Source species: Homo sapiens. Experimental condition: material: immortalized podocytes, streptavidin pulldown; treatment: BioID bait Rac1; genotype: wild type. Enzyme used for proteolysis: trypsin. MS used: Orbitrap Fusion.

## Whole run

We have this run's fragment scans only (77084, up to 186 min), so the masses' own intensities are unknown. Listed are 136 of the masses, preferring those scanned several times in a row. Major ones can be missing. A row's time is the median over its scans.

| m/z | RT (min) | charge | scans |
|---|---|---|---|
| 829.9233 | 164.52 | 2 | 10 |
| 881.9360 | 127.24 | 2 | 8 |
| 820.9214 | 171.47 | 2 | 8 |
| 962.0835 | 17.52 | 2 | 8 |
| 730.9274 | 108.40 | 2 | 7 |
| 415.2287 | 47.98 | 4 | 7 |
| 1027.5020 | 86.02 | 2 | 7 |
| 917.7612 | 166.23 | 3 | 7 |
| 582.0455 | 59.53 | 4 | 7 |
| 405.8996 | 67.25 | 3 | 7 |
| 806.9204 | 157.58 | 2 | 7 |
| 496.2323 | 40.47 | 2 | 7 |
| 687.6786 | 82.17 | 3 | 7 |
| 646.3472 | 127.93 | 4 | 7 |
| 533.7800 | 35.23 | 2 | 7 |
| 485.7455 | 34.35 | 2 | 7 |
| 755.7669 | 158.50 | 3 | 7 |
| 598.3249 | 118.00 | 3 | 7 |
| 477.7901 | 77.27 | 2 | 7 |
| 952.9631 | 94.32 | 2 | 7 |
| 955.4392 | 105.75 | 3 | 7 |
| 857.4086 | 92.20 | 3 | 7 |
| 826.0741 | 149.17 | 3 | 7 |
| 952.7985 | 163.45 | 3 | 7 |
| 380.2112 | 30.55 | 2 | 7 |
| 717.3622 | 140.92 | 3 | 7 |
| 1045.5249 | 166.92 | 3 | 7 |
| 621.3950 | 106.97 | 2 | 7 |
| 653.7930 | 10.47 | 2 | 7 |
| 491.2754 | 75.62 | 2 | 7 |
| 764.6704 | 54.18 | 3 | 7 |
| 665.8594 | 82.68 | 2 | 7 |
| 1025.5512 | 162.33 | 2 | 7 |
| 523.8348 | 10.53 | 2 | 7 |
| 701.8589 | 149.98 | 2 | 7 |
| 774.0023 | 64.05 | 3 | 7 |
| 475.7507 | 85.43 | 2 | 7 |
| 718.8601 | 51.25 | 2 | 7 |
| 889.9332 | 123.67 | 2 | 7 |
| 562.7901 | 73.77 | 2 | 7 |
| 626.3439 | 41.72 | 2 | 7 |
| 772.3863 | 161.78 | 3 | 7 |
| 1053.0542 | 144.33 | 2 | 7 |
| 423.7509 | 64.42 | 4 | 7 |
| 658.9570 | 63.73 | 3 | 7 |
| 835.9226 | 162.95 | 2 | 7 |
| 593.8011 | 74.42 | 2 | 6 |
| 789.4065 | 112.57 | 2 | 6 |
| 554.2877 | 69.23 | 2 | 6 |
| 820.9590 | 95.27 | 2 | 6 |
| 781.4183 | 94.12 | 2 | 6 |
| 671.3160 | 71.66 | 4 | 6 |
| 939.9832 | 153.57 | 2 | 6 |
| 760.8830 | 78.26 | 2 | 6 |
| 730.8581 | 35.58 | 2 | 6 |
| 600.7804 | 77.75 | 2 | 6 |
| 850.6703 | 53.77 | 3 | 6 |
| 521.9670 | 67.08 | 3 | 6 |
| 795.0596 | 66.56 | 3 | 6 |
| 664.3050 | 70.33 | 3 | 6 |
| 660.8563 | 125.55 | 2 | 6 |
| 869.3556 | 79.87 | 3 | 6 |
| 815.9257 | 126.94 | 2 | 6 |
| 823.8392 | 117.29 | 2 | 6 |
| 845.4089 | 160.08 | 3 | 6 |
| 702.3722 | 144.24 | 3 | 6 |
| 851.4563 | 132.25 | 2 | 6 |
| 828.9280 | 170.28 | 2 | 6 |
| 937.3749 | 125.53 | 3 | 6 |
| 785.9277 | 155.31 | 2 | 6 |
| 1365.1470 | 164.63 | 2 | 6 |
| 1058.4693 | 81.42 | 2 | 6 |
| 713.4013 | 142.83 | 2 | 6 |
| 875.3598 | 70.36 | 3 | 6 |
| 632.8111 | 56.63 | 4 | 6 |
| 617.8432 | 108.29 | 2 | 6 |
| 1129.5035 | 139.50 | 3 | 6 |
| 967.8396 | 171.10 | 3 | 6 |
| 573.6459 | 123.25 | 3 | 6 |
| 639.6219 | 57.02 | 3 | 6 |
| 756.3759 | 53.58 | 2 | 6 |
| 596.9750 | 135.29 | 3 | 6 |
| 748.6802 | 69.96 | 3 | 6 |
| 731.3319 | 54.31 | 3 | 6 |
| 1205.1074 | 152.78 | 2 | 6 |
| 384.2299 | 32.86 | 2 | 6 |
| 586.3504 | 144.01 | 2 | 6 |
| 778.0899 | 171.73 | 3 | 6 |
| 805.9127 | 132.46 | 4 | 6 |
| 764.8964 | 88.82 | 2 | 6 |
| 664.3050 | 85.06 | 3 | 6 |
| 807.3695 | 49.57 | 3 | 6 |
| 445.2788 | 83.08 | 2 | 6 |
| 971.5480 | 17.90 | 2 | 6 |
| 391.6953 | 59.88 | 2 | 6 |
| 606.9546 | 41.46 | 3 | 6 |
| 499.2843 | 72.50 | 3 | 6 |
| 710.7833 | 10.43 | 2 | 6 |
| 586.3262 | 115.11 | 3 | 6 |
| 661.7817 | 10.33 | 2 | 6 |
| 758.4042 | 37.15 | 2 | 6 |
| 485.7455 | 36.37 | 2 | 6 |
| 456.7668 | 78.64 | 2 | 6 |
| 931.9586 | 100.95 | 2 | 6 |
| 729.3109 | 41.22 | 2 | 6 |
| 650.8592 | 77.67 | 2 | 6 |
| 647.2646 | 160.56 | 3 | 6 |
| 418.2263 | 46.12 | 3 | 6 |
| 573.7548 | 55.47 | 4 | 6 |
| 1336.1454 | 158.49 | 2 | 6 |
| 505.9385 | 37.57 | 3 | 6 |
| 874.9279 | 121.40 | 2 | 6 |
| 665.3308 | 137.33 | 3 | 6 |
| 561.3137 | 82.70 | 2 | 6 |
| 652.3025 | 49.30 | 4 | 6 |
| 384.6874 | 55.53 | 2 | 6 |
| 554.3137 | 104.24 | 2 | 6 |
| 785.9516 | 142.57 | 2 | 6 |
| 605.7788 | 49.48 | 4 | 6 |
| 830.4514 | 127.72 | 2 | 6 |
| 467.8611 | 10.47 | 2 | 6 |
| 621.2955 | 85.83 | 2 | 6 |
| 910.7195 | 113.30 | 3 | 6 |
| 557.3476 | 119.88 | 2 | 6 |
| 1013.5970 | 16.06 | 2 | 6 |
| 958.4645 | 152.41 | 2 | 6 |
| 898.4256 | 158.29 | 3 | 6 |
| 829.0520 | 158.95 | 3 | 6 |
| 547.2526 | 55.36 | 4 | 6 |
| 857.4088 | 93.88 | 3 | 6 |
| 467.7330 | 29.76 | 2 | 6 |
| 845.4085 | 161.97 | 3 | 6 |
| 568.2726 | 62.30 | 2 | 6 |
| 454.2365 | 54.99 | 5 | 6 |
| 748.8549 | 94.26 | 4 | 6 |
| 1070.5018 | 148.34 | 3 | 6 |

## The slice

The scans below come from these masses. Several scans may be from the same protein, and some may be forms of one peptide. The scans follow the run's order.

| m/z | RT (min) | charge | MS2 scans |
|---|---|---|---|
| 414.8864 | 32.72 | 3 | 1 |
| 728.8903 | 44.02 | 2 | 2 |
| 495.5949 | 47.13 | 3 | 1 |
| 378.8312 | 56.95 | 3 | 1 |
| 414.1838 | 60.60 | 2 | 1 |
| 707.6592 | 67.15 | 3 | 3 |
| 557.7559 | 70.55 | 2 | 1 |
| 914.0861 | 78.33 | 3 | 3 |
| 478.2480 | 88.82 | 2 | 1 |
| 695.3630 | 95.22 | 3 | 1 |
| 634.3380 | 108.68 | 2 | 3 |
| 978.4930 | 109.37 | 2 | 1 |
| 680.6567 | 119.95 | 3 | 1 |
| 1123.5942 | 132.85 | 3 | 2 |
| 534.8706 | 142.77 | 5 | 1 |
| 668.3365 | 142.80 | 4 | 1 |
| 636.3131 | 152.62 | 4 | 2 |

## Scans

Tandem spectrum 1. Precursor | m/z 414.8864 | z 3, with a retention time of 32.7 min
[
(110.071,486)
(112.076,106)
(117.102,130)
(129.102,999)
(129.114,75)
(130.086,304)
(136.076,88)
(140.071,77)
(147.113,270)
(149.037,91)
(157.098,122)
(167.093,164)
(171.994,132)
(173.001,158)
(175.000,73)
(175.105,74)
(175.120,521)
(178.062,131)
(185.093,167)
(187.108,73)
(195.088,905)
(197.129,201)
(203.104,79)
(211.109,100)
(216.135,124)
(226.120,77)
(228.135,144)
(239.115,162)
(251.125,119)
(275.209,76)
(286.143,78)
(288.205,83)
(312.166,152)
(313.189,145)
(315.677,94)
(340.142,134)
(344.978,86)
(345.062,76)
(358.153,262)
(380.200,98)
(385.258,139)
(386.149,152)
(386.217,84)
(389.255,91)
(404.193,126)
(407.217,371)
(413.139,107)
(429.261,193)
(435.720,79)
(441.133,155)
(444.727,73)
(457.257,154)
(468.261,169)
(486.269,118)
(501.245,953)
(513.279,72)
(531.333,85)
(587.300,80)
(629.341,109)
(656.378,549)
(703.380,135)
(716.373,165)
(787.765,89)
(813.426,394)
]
Assigned peaks:
129.11 imm(R)
175.12 y1
211.11 b2-NH3
228.14 b2
251.13 y5(2+)
286.14 int. TPS
313.19 int. PSK
404.19 y4
407.22 y8(2+)
501.25 y5
629.34 y6
716.37 y7
813.43 y8
ID: VQTTPSKPGGDR, probability 99%
Source protein: Cell division cycle protein 20 homolog (CDC20, Q12834)

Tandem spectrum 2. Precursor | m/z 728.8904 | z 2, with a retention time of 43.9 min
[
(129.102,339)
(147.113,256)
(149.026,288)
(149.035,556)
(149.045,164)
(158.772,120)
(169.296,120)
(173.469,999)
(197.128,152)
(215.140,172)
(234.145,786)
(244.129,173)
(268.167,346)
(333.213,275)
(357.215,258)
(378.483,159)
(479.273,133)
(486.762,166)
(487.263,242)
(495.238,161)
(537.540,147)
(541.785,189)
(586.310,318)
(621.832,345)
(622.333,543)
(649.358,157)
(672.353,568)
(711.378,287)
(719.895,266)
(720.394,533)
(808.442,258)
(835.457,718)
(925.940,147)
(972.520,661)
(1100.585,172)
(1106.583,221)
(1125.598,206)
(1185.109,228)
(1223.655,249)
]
Assigned peaks:
129.10 y1-H2O
147.11 y1
197.13 b2-H2O
215.14 b2
234.15 y2
244.13 int. TAA
268.17 b3-H2O
333.21 y3
357.22 b4
486.76 y10(2+)
541.79 y11-H2O(2+)
586.31 y12(2+)
621.83 y13(2+)
622.33 b6
649.36 y7
672.35 y14(2+)
719.90 precursor-H2O(2+)
720.39 precursor-NH3(2+)
808.44 b8
835.46 y9
972.52 y10
1100.59 y11
1106.58 b12-H2O
1223.66 b13
ID: ITAAQHSVTGSAVSK, probability 99%
Source protein: Phosphatidylinositol-binding clathrin assembly protein (PICALM, Q13492)

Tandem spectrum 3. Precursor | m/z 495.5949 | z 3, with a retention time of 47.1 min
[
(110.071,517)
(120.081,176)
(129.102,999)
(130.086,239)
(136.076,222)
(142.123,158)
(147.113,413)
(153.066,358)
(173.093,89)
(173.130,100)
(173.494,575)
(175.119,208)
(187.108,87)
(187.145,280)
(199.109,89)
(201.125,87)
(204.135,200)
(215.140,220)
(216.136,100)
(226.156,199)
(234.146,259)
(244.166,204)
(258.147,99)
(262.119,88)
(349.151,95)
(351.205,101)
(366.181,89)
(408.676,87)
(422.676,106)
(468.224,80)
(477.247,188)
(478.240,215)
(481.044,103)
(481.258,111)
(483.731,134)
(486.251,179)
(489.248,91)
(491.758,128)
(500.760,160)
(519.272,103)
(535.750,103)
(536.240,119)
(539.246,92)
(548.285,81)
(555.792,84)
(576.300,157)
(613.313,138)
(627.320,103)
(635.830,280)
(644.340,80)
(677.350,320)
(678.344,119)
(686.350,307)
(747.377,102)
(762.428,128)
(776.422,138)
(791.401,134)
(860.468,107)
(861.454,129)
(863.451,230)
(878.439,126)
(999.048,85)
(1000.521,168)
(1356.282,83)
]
Relative to scan 2, the neutral mass is about 28.00 Da heavier. Shared peaks include scan 2's b2, y1 and y2. Shifted by that mass, divided by the ion's charge: scan 2's y7 to 677.35, y9 to 863.45, y10 to 1000.52, y10(2+) to 500.76, y13(2+) to 635.83.
Assigned peaks:
110.07 imm(H)
129.10 y1-H2O
130.09 y1-NH3
147.11 y1
187.15 a2
215.14 b2
216.14 y2-H2O
234.15 y2
258.15 int. VTG
491.76 y10-H2O(2+)
500.76 y10(2+)
519.27 y5
555.79 y11-H2O(2+)
576.30 y6
627.32 y13-NH3(2+)
635.83 y13(2+)
677.35 y7
686.35 y14(2+)
776.42 y8
791.40 b8-NH3
863.45 y9
1000.52 y10
ID: ITAAQHSVTGS[Formyl]AVSK, probability 85%
Source protein: Phosphatidylinositol-binding clathrin assembly protein (PICALM, Q13492)

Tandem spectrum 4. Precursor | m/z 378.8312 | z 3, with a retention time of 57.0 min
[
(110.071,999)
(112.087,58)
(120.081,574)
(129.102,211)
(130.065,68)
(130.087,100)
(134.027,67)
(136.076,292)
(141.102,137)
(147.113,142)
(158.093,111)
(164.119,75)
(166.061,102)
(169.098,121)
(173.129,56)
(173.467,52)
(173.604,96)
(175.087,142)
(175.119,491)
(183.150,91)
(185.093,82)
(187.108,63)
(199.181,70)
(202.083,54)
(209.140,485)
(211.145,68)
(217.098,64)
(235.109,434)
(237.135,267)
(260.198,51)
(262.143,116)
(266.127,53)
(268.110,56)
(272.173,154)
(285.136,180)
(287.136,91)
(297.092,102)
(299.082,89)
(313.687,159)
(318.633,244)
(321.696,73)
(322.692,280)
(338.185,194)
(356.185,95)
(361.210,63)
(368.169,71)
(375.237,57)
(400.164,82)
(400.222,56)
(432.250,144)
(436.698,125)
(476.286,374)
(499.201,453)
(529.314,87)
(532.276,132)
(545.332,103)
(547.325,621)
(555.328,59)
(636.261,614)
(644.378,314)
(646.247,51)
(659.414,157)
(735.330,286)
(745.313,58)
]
Assigned peaks:
110.07 imm(H)
112.09 imm(R-NH3)
120.08 imm(F)
136.08 imm(Y)
158.09 y1-NH3
175.12 y1
209.14 int. HV-CO
235.11 a2
237.14 int. HV
285.14 int. FH
299.08 int. HC[Carboxymethyl]
318.63 y4(2+)
338.19 y2
368.17 y5(2+)
400.16 b3
436.70 y6(2+)
499.20 y3
636.26 y4
735.33 y5
ID: DFHVHC[Carboxymethyl]YR, probability 99%
Source protein: Lipoma-preferred partner (LPP, Q93052)

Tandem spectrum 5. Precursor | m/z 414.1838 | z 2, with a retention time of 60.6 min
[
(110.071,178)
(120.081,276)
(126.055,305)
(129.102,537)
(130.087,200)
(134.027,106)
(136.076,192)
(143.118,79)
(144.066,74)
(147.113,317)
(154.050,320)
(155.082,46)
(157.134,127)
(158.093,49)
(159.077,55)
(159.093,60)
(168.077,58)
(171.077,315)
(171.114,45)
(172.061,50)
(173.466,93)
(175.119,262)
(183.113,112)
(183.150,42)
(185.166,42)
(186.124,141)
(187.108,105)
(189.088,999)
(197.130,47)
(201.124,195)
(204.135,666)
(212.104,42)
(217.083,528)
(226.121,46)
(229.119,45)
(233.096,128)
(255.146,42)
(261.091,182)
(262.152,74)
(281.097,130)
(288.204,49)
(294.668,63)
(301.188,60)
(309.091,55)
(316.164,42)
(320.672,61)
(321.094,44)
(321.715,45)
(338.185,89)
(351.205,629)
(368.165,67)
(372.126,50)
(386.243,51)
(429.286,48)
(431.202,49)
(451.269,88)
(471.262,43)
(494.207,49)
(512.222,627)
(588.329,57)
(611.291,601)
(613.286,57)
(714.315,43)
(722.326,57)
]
Assigned peaks:
120.08 imm(F)
129.10 y1-H2O
130.09 y1-NH3
147.11 y1
186.12 y2-H2O
187.11 y2-NH3
189.09 a2
201.12 int. EV-CO
204.14 y2
217.08 b2
229.12 int. EV
233.10 int. VC[Carboxymethyl]-CO
261.09 int. VC[Carboxymethyl]
281.10 int. C[Carboxymethyl]F-CO
309.09 int. C[Carboxymethyl]F
351.21 y3
494.21 y4-H2O
512.22 y4
611.29 y5
722.33 y6-H2O
ID: SEVC[Carboxymethyl]FGK, probability 99%
Source protein: Guanine nucleotide-binding protein-like 3 (GNL3, Q9BVP2)

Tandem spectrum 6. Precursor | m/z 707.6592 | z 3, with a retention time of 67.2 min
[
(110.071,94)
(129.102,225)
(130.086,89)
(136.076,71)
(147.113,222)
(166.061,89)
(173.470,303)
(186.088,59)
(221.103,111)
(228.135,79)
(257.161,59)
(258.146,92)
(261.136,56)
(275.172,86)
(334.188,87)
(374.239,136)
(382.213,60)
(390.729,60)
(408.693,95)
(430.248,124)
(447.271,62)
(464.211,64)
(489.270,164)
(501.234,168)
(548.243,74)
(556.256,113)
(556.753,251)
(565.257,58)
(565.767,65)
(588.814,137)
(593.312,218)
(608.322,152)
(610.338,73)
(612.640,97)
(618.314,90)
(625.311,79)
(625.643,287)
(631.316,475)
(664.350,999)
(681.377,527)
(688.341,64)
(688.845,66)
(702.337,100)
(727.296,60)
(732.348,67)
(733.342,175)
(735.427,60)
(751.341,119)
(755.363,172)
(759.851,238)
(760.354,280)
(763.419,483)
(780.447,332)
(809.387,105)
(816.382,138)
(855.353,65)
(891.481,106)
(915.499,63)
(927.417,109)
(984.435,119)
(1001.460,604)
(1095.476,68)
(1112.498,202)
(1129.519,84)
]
Assigned peaks: none made
ID: none found

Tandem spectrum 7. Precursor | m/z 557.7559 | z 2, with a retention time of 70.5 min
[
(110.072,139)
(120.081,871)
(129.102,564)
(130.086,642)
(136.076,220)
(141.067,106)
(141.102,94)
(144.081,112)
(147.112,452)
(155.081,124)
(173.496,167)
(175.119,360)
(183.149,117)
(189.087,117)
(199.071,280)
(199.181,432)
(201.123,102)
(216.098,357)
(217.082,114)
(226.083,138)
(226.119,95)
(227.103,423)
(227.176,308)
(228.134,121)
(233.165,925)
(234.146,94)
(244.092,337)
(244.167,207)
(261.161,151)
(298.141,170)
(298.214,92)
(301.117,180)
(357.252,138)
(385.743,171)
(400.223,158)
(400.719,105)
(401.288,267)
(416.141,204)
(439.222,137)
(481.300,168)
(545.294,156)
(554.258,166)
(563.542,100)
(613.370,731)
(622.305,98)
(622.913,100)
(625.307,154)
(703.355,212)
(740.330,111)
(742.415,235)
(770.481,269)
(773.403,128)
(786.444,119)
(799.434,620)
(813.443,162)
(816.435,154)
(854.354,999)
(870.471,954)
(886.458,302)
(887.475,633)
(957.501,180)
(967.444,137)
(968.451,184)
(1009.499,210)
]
Assigned peaks: none made
ID: unknown

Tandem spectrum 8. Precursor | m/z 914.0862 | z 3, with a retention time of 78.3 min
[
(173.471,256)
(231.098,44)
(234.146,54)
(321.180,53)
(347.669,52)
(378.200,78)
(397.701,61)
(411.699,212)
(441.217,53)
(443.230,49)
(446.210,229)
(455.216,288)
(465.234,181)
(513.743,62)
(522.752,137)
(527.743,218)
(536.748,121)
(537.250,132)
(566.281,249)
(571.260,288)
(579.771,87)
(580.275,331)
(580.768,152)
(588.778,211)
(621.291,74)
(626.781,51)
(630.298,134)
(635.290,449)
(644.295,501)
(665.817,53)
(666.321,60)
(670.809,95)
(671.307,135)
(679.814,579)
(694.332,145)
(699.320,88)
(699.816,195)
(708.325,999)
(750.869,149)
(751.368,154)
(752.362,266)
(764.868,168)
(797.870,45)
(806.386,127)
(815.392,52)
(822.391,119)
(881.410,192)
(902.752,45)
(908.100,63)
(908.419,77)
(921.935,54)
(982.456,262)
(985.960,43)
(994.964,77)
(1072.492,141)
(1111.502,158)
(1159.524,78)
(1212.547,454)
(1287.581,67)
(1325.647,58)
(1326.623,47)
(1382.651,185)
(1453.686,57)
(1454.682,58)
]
Assigned peaks: none made
ID: unknown

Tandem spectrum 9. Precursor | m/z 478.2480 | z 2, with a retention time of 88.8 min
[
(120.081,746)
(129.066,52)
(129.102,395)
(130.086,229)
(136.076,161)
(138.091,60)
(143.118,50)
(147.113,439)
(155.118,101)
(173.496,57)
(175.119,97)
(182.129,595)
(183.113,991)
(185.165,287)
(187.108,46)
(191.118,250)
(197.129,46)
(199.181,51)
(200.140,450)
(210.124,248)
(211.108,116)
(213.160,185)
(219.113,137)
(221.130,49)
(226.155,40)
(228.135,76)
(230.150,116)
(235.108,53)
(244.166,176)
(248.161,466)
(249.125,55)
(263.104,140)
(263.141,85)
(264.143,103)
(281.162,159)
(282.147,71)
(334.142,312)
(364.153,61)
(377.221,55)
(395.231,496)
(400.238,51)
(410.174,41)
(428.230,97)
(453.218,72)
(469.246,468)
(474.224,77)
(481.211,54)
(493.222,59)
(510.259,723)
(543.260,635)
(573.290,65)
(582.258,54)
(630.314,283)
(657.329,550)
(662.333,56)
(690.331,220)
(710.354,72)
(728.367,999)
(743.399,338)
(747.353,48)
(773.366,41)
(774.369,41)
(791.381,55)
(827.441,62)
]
Assigned peaks:
120.08 imm(F)
129.10 y1-H2O
130.09 y1-NH3
147.11 y1
191.12 int. AF-CO
200.14 a2
210.12 b2-H2O
211.11 b2-NH3
219.11 int. AF
221.13 int. FT-CO
228.14 b2
230.15 y2-H2O
235.11 int. FD-CO
248.16 y2
249.13 int. FT
263.10 int. FD
281.16 b3-H2O
282.15 b3-NH3
334.14 int. AFD
364.15 int. DFT
377.22 y3-H2O
395.23 y3
410.17 int. FDF
428.23 b4-H2O
469.25 precursor-H2O(2+)
481.21 int. AFDF
510.26 y4
543.26 b5-H2O
657.33 y5
690.33 b6-H2O
710.35 y6-H2O
728.37 y6
791.38 b7-H2O
827.44 y7
ID: QVAFDFTK, probability 99%
Source protein: Phosphatidylinositol-binding clathrin assembly protein (PICALM, Q13492)

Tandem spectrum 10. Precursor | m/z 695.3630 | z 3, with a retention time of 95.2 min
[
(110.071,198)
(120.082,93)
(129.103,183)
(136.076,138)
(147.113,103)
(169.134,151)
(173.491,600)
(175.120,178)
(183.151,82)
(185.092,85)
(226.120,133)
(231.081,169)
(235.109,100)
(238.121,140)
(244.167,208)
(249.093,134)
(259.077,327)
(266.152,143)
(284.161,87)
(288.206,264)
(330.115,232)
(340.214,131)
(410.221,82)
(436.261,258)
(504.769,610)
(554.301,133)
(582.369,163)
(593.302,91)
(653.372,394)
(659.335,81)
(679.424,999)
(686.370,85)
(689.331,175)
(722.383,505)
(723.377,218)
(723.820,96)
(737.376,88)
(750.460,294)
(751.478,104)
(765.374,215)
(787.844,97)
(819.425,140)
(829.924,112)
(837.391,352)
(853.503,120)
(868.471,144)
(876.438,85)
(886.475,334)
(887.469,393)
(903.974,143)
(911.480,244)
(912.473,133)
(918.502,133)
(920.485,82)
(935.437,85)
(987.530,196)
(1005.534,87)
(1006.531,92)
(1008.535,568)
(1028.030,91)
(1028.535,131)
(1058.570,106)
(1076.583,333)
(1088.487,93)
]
Assigned peaks:
129.10 y1-H2O
136.08 imm(Y)
147.11 y1
244.17 y2
266.15 int. APP
330.12 int. APC[Carboxymethyl]
340.21 y6(2+)
410.22 b7(2+)
436.26 int. PPLQ
504.77 y9(2+)
582.37 y5
679.42 y6
722.38 b6
750.46 y7
819.43 b7
911.48 y8
912.47 b17-NH3(2+)
918.50 b8
987.53 b9-H2O
1005.53 b9
1006.53 b9 iso1
1008.54 y9
1058.57 b10-H2O
1076.58 b10
ID: KTYITDPVSAPC[Carboxymethyl]APPLQPK, probability 99%
Source protein: Lipoma-preferred partner (LPP, Q93052)

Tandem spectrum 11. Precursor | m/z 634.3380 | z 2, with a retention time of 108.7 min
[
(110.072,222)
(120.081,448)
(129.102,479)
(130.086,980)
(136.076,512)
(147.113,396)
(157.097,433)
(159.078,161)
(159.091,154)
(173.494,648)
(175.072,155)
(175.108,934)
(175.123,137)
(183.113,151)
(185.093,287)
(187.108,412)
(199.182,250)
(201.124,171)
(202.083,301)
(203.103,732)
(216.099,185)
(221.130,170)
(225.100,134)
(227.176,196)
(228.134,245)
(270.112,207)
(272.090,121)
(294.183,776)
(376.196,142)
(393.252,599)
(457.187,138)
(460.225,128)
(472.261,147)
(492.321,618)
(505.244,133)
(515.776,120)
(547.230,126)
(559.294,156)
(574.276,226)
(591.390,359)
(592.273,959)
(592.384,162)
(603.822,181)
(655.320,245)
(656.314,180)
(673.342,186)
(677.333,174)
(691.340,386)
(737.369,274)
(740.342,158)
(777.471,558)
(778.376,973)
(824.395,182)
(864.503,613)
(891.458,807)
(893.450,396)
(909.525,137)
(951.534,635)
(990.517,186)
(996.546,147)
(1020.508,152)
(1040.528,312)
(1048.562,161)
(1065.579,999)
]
Assigned peaks:
120.08 imm(F)
129.10 y1-H2O
130.09 y1-NH3
147.11 y1
159.09 imm(W)
175.07 int. SS
175.11 a2
185.09 b2-H2O
202.08 int. NS
203.10 b2
216.10 int. TN
294.18 y2
393.25 y3
460.23 int. SSWV
472.26 int. SWVV
492.32 y4
591.39 y5
777.47 y6
864.50 y7
951.53 y8
1048.56 y9-NH3
1065.58 y9
ID: TTNSSWVVVFK, probability 99%
Source protein: Phosphatidylinositol-binding clathrin assembly protein (PICALM, Q13492)

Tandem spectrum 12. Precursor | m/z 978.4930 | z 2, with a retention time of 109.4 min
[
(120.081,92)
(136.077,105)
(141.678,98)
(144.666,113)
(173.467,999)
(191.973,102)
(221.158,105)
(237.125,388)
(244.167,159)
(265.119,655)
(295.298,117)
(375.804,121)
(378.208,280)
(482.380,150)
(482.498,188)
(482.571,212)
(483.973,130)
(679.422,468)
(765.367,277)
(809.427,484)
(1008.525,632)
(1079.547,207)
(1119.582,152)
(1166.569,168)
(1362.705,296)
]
Compared with scan 10, this peptide measures about 128.10 Da lighter. Shared peaks include scan 10's y2, y6 and y9.
Assigned peaks:
136.08 imm(Y)
237.13 a2
244.17 y2
265.12 b2
378.21 b3
679.42 y6
1008.53 y9
1079.55 y10
1166.57 y11
1362.71 y13
ID: TYITDPVSAPC[Carboxymethyl]APPLQPK, probability 90%
Source protein: Lipoma-preferred partner (LPP, Q93052)

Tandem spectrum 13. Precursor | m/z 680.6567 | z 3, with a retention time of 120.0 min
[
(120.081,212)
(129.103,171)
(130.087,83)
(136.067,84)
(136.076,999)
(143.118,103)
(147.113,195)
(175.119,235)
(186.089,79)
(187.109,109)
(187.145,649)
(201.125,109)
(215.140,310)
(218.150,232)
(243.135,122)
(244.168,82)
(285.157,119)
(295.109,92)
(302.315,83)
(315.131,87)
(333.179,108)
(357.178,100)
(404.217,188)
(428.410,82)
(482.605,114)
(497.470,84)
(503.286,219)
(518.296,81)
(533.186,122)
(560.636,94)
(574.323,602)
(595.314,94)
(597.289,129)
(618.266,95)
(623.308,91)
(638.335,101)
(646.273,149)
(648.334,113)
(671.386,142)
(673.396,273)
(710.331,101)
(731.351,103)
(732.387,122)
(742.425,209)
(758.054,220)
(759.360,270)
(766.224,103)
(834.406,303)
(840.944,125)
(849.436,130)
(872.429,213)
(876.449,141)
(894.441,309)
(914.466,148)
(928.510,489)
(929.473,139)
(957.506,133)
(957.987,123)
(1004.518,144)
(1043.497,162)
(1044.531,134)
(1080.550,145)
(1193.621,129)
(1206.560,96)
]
Assigned peaks:
129.10 y1-H2O
130.09 y1-NH3
136.08 imm(Y)
147.11 y1
201.13 y2-NH3
218.15 y2
243.14 y5-H2O(2+)
285.16 int. LGN
333.18 y3
357.18 int. AVAD
404.22 y4
503.29 y5
533.19 b4
574.32 y6
646.27 b5
673.40 y7
759.36 b6
834.41 y8
872.43 b7
894.44 y16-H2O(2+)
929.47 b8
1043.50 b9
1206.56 b10
ID: AYC[Carboxymethyl]HILLGNYC[Carboxymethyl]VAVADAK, probability 99%
Source protein: Protein SGT1 homolog (SUGT1, Q9Y2Z0)

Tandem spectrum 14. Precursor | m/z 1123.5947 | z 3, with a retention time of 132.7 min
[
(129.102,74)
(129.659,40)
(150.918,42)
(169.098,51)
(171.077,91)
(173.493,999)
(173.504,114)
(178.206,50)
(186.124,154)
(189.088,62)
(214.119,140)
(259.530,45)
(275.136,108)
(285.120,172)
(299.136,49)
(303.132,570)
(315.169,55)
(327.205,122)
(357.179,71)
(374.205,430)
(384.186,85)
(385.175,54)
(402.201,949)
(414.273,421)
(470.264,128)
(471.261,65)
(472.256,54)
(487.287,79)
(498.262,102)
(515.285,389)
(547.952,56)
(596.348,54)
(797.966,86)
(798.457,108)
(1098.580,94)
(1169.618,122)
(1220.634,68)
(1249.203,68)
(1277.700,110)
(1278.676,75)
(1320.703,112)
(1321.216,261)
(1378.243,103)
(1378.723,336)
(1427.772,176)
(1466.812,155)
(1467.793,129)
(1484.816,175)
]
Assigned peaks:
129.10 y1-H2O
171.08 b2-H2O
186.12 int. NV-CO
189.09 b2
214.12 int. NV
275.14 a3
285.12 b3-H2O
303.13 b3
315.17 int. TNV
327.21 int. NVI
357.18 int. ELGG
374.21 a4
384.19 b4-H2O
385.18 b4-NH3
402.20 b4
414.27 y4
487.29 a5
498.26 b5-NH3
515.29 b5
596.35 b6-H2O
797.97 y15(2+)
1098.58 y10
1169.62 y11
1320.70 y26(2+)
1378.24 y27(2+)
1427.77 y28(2+)
1466.81 y14
ID: STNVIVDSGGFDELGGLLKPTVASQNQNLPVAK, probability 90%
Source protein: Phosphatidylinositol-binding clathrin assembly protein (PICALM, Q13492)

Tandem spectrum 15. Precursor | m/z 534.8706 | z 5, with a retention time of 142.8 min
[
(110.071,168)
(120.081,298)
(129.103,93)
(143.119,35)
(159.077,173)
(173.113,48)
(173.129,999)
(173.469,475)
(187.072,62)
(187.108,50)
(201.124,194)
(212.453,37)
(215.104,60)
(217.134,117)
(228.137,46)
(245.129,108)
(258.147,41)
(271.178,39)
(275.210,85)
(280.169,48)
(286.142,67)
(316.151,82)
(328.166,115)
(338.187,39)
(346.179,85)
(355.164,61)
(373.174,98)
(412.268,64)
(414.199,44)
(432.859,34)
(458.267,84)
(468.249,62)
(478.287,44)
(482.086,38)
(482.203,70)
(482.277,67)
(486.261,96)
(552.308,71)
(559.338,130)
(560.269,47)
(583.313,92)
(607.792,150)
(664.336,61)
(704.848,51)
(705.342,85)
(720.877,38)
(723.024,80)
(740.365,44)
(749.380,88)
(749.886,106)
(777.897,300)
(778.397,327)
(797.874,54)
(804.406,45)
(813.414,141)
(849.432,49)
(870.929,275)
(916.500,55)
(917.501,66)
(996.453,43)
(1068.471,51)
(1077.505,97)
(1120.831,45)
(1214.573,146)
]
Assigned peaks:
110.07 imm(H)
120.08 imm(F)
129.10 y1-H2O
159.08 int. DA-CO
173.13 a2
187.07 int. DA
187.11 int. VD-CO
201.12 b2
215.10 int. VD
217.13 int. PF-CO
228.14 int. GGL
245.13 int. PF
275.21 y2
280.17 y4(2+)
286.14 int. LDG
316.15 b3
328.17 int. PFT-H2O
346.18 int. PFT
355.16 b4-H2O
373.17 b4
412.27 y3
458.27 a5
468.25 b5-H2O
486.26 b5
559.34 y4
583.31 b6
607.79 y9(2+)
664.34 y10(2+)
720.88 y11(2+)
740.37 y12-H2O(2+)
749.38 y12(2+)
749.89 y12(2+) iso1
777.90 y13(2+)
778.40 y13(2+) iso1
804.41 y14-H2O(2+)
813.41 y14(2+)
870.93 y15(2+)
916.50 y7
1077.51 y8
1214.57 y9
ID: SLDGIPFTVDAGGLIHC[Carboxymethyl]IEDFHKK, probability 99%
Source protein: Lipoma-preferred partner (LPP, Q93052)

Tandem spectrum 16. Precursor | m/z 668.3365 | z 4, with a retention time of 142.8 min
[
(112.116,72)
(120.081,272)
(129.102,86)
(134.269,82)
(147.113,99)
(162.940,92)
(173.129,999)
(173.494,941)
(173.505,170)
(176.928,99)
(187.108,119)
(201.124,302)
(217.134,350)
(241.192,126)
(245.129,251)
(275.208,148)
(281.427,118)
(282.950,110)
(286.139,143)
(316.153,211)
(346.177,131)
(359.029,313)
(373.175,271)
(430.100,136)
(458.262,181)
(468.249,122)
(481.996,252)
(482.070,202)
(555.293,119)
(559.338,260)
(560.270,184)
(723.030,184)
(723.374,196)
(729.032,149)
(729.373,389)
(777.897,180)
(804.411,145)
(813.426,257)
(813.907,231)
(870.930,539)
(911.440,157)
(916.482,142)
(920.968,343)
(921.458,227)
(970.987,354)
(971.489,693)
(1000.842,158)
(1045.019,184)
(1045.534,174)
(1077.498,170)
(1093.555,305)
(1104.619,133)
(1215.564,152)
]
The same neutral mass as scan 15, in a different charge state and at about the same time. Shared peaks include that scan's b3, b4, y2, y4, y7, y8, y13(2+) and y15(2+).
Assigned peaks:
120.08 imm(F)
129.10 y1-H2O
147.11 y1
173.13 a2
201.12 b2
275.21 y2
286.14 int. LDG
316.15 b3
346.18 int. PFT
373.18 b4
468.25 b5-H2O
559.34 y4
560.27 int. PFTVD
729.03 y19(3+)
777.90 y13(2+)
804.41 y14-H2O(2+)
813.43 b8-H2O
870.93 y15(2+)
911.44 y16-H2O(2+)
916.48 y7
970.99 y17(2+)
971.49 y17(2+) iso1
1045.53 b10
1077.50 y8
ID: SLDGIPFTVDAGGLIHC[Carboxymethyl]IEDFHKK, probability 99%
Source protein: Lipoma-preferred partner (LPP, Q93052)

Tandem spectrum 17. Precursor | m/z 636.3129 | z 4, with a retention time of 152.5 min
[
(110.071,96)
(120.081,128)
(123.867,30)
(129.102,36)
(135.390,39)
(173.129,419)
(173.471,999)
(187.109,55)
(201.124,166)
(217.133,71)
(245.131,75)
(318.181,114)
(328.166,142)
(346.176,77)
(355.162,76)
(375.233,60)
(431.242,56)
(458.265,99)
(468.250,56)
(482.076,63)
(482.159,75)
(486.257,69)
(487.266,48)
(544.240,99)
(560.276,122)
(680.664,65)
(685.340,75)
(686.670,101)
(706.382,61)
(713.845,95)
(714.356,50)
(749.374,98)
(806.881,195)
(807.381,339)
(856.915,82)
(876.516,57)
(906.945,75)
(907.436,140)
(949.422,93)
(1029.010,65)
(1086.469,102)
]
Against scan 15, this peptide measures about 128.09 Da lighter. Shared peaks include that scan's b2 and b5. Moved by the same mass, divided by the ion's charge: that scan's y4 to 431.24 (y3 here), y8 to 949.42 (y7 here), y9 to 1086.47 (y8 here), y12(2+) to 685.34 (y11(2+) here), y13(2+) to 713.85 (y12(2+) here).
Assigned peaks:
110.07 imm(H)
120.08 imm(F)
129.10 y1-H2O
173.13 a2
201.12 b2
328.17 int. PFT-H2O
346.18 int. PFT
355.16 b4-H2O
431.24 y3
458.27 a5
468.25 b5-H2O
486.26 b5
560.28 int. PFTVD
685.34 y11(2+)
713.85 y12(2+)
749.37 y13(2+)
806.88 y14(2+)
807.38 y14(2+) iso1
906.95 y16(2+)
949.42 y7
1029.01 y18(2+)
1086.47 y8
ID: SLDGIPFTVDAGGLIHC[Carboxymethyl]IEDFHK, probability 90%
Source protein: Lipoma-preferred partner (LPP, Q93052)

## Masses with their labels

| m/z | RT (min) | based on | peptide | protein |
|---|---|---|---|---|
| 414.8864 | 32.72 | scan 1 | VQTTPSKPGGDR | CDC20 |
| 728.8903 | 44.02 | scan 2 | ITAAQHSVTGSAVSK | PICALM |
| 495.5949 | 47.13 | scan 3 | ITAAQHSVTGS[Formyl]AVSK | PICALM |
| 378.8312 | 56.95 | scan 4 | DFHVHC[Carboxymethyl]YR | LPP |
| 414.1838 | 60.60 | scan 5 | SEVC[Carboxymethyl]FGK | GNL3 |
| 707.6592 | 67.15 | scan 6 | unknown | - |
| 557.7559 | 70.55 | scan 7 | unknown | - |
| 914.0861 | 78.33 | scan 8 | unknown | - |
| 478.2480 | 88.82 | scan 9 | QVAFDFTK | PICALM |
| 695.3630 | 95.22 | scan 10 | KTYITDPVSAPC[Carboxymethyl]APPLQPK | LPP |
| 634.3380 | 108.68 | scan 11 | TTNSSWVVVFK | PICALM |
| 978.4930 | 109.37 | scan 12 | TYITDPVSAPC[Carboxymethyl]APPLQPK | LPP |
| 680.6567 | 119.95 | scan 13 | AYC[Carboxymethyl]HILLGNYC[Carboxymethyl]VAVADAK | SUGT1 |
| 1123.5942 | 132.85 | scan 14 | STNVIVDSGGFDELGGLLKPTVASQNQNLPVAK | PICALM |
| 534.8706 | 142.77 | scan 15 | SLDGIPFTVDAGGLIHC[Carboxymethyl]IEDFHKK | LPP |
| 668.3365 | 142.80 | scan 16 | SLDGIPFTVDAGGLIHC[Carboxymethyl]IEDFHKK | LPP |
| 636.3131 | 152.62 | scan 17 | SLDGIPFTVDAGGLIHC[Carboxymethyl]IEDFHK | LPP |

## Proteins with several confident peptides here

- Scans 2, 3, 9, 11 and 14: 4 peptides of Phosphatidylinositol-binding clathrin assembly protein (PICALM, Q13492). These scans cover residues 10-24, 67-77, 140-147 and 497-529 of its 652 residues.
- Scans 4, 10, 12, 15, 16 and 17: 5 peptides of Lipoma-preferred partner (LPP, Q93052). These scans cover residues 353-371, 508-531 and 561-568 of its 612 residues.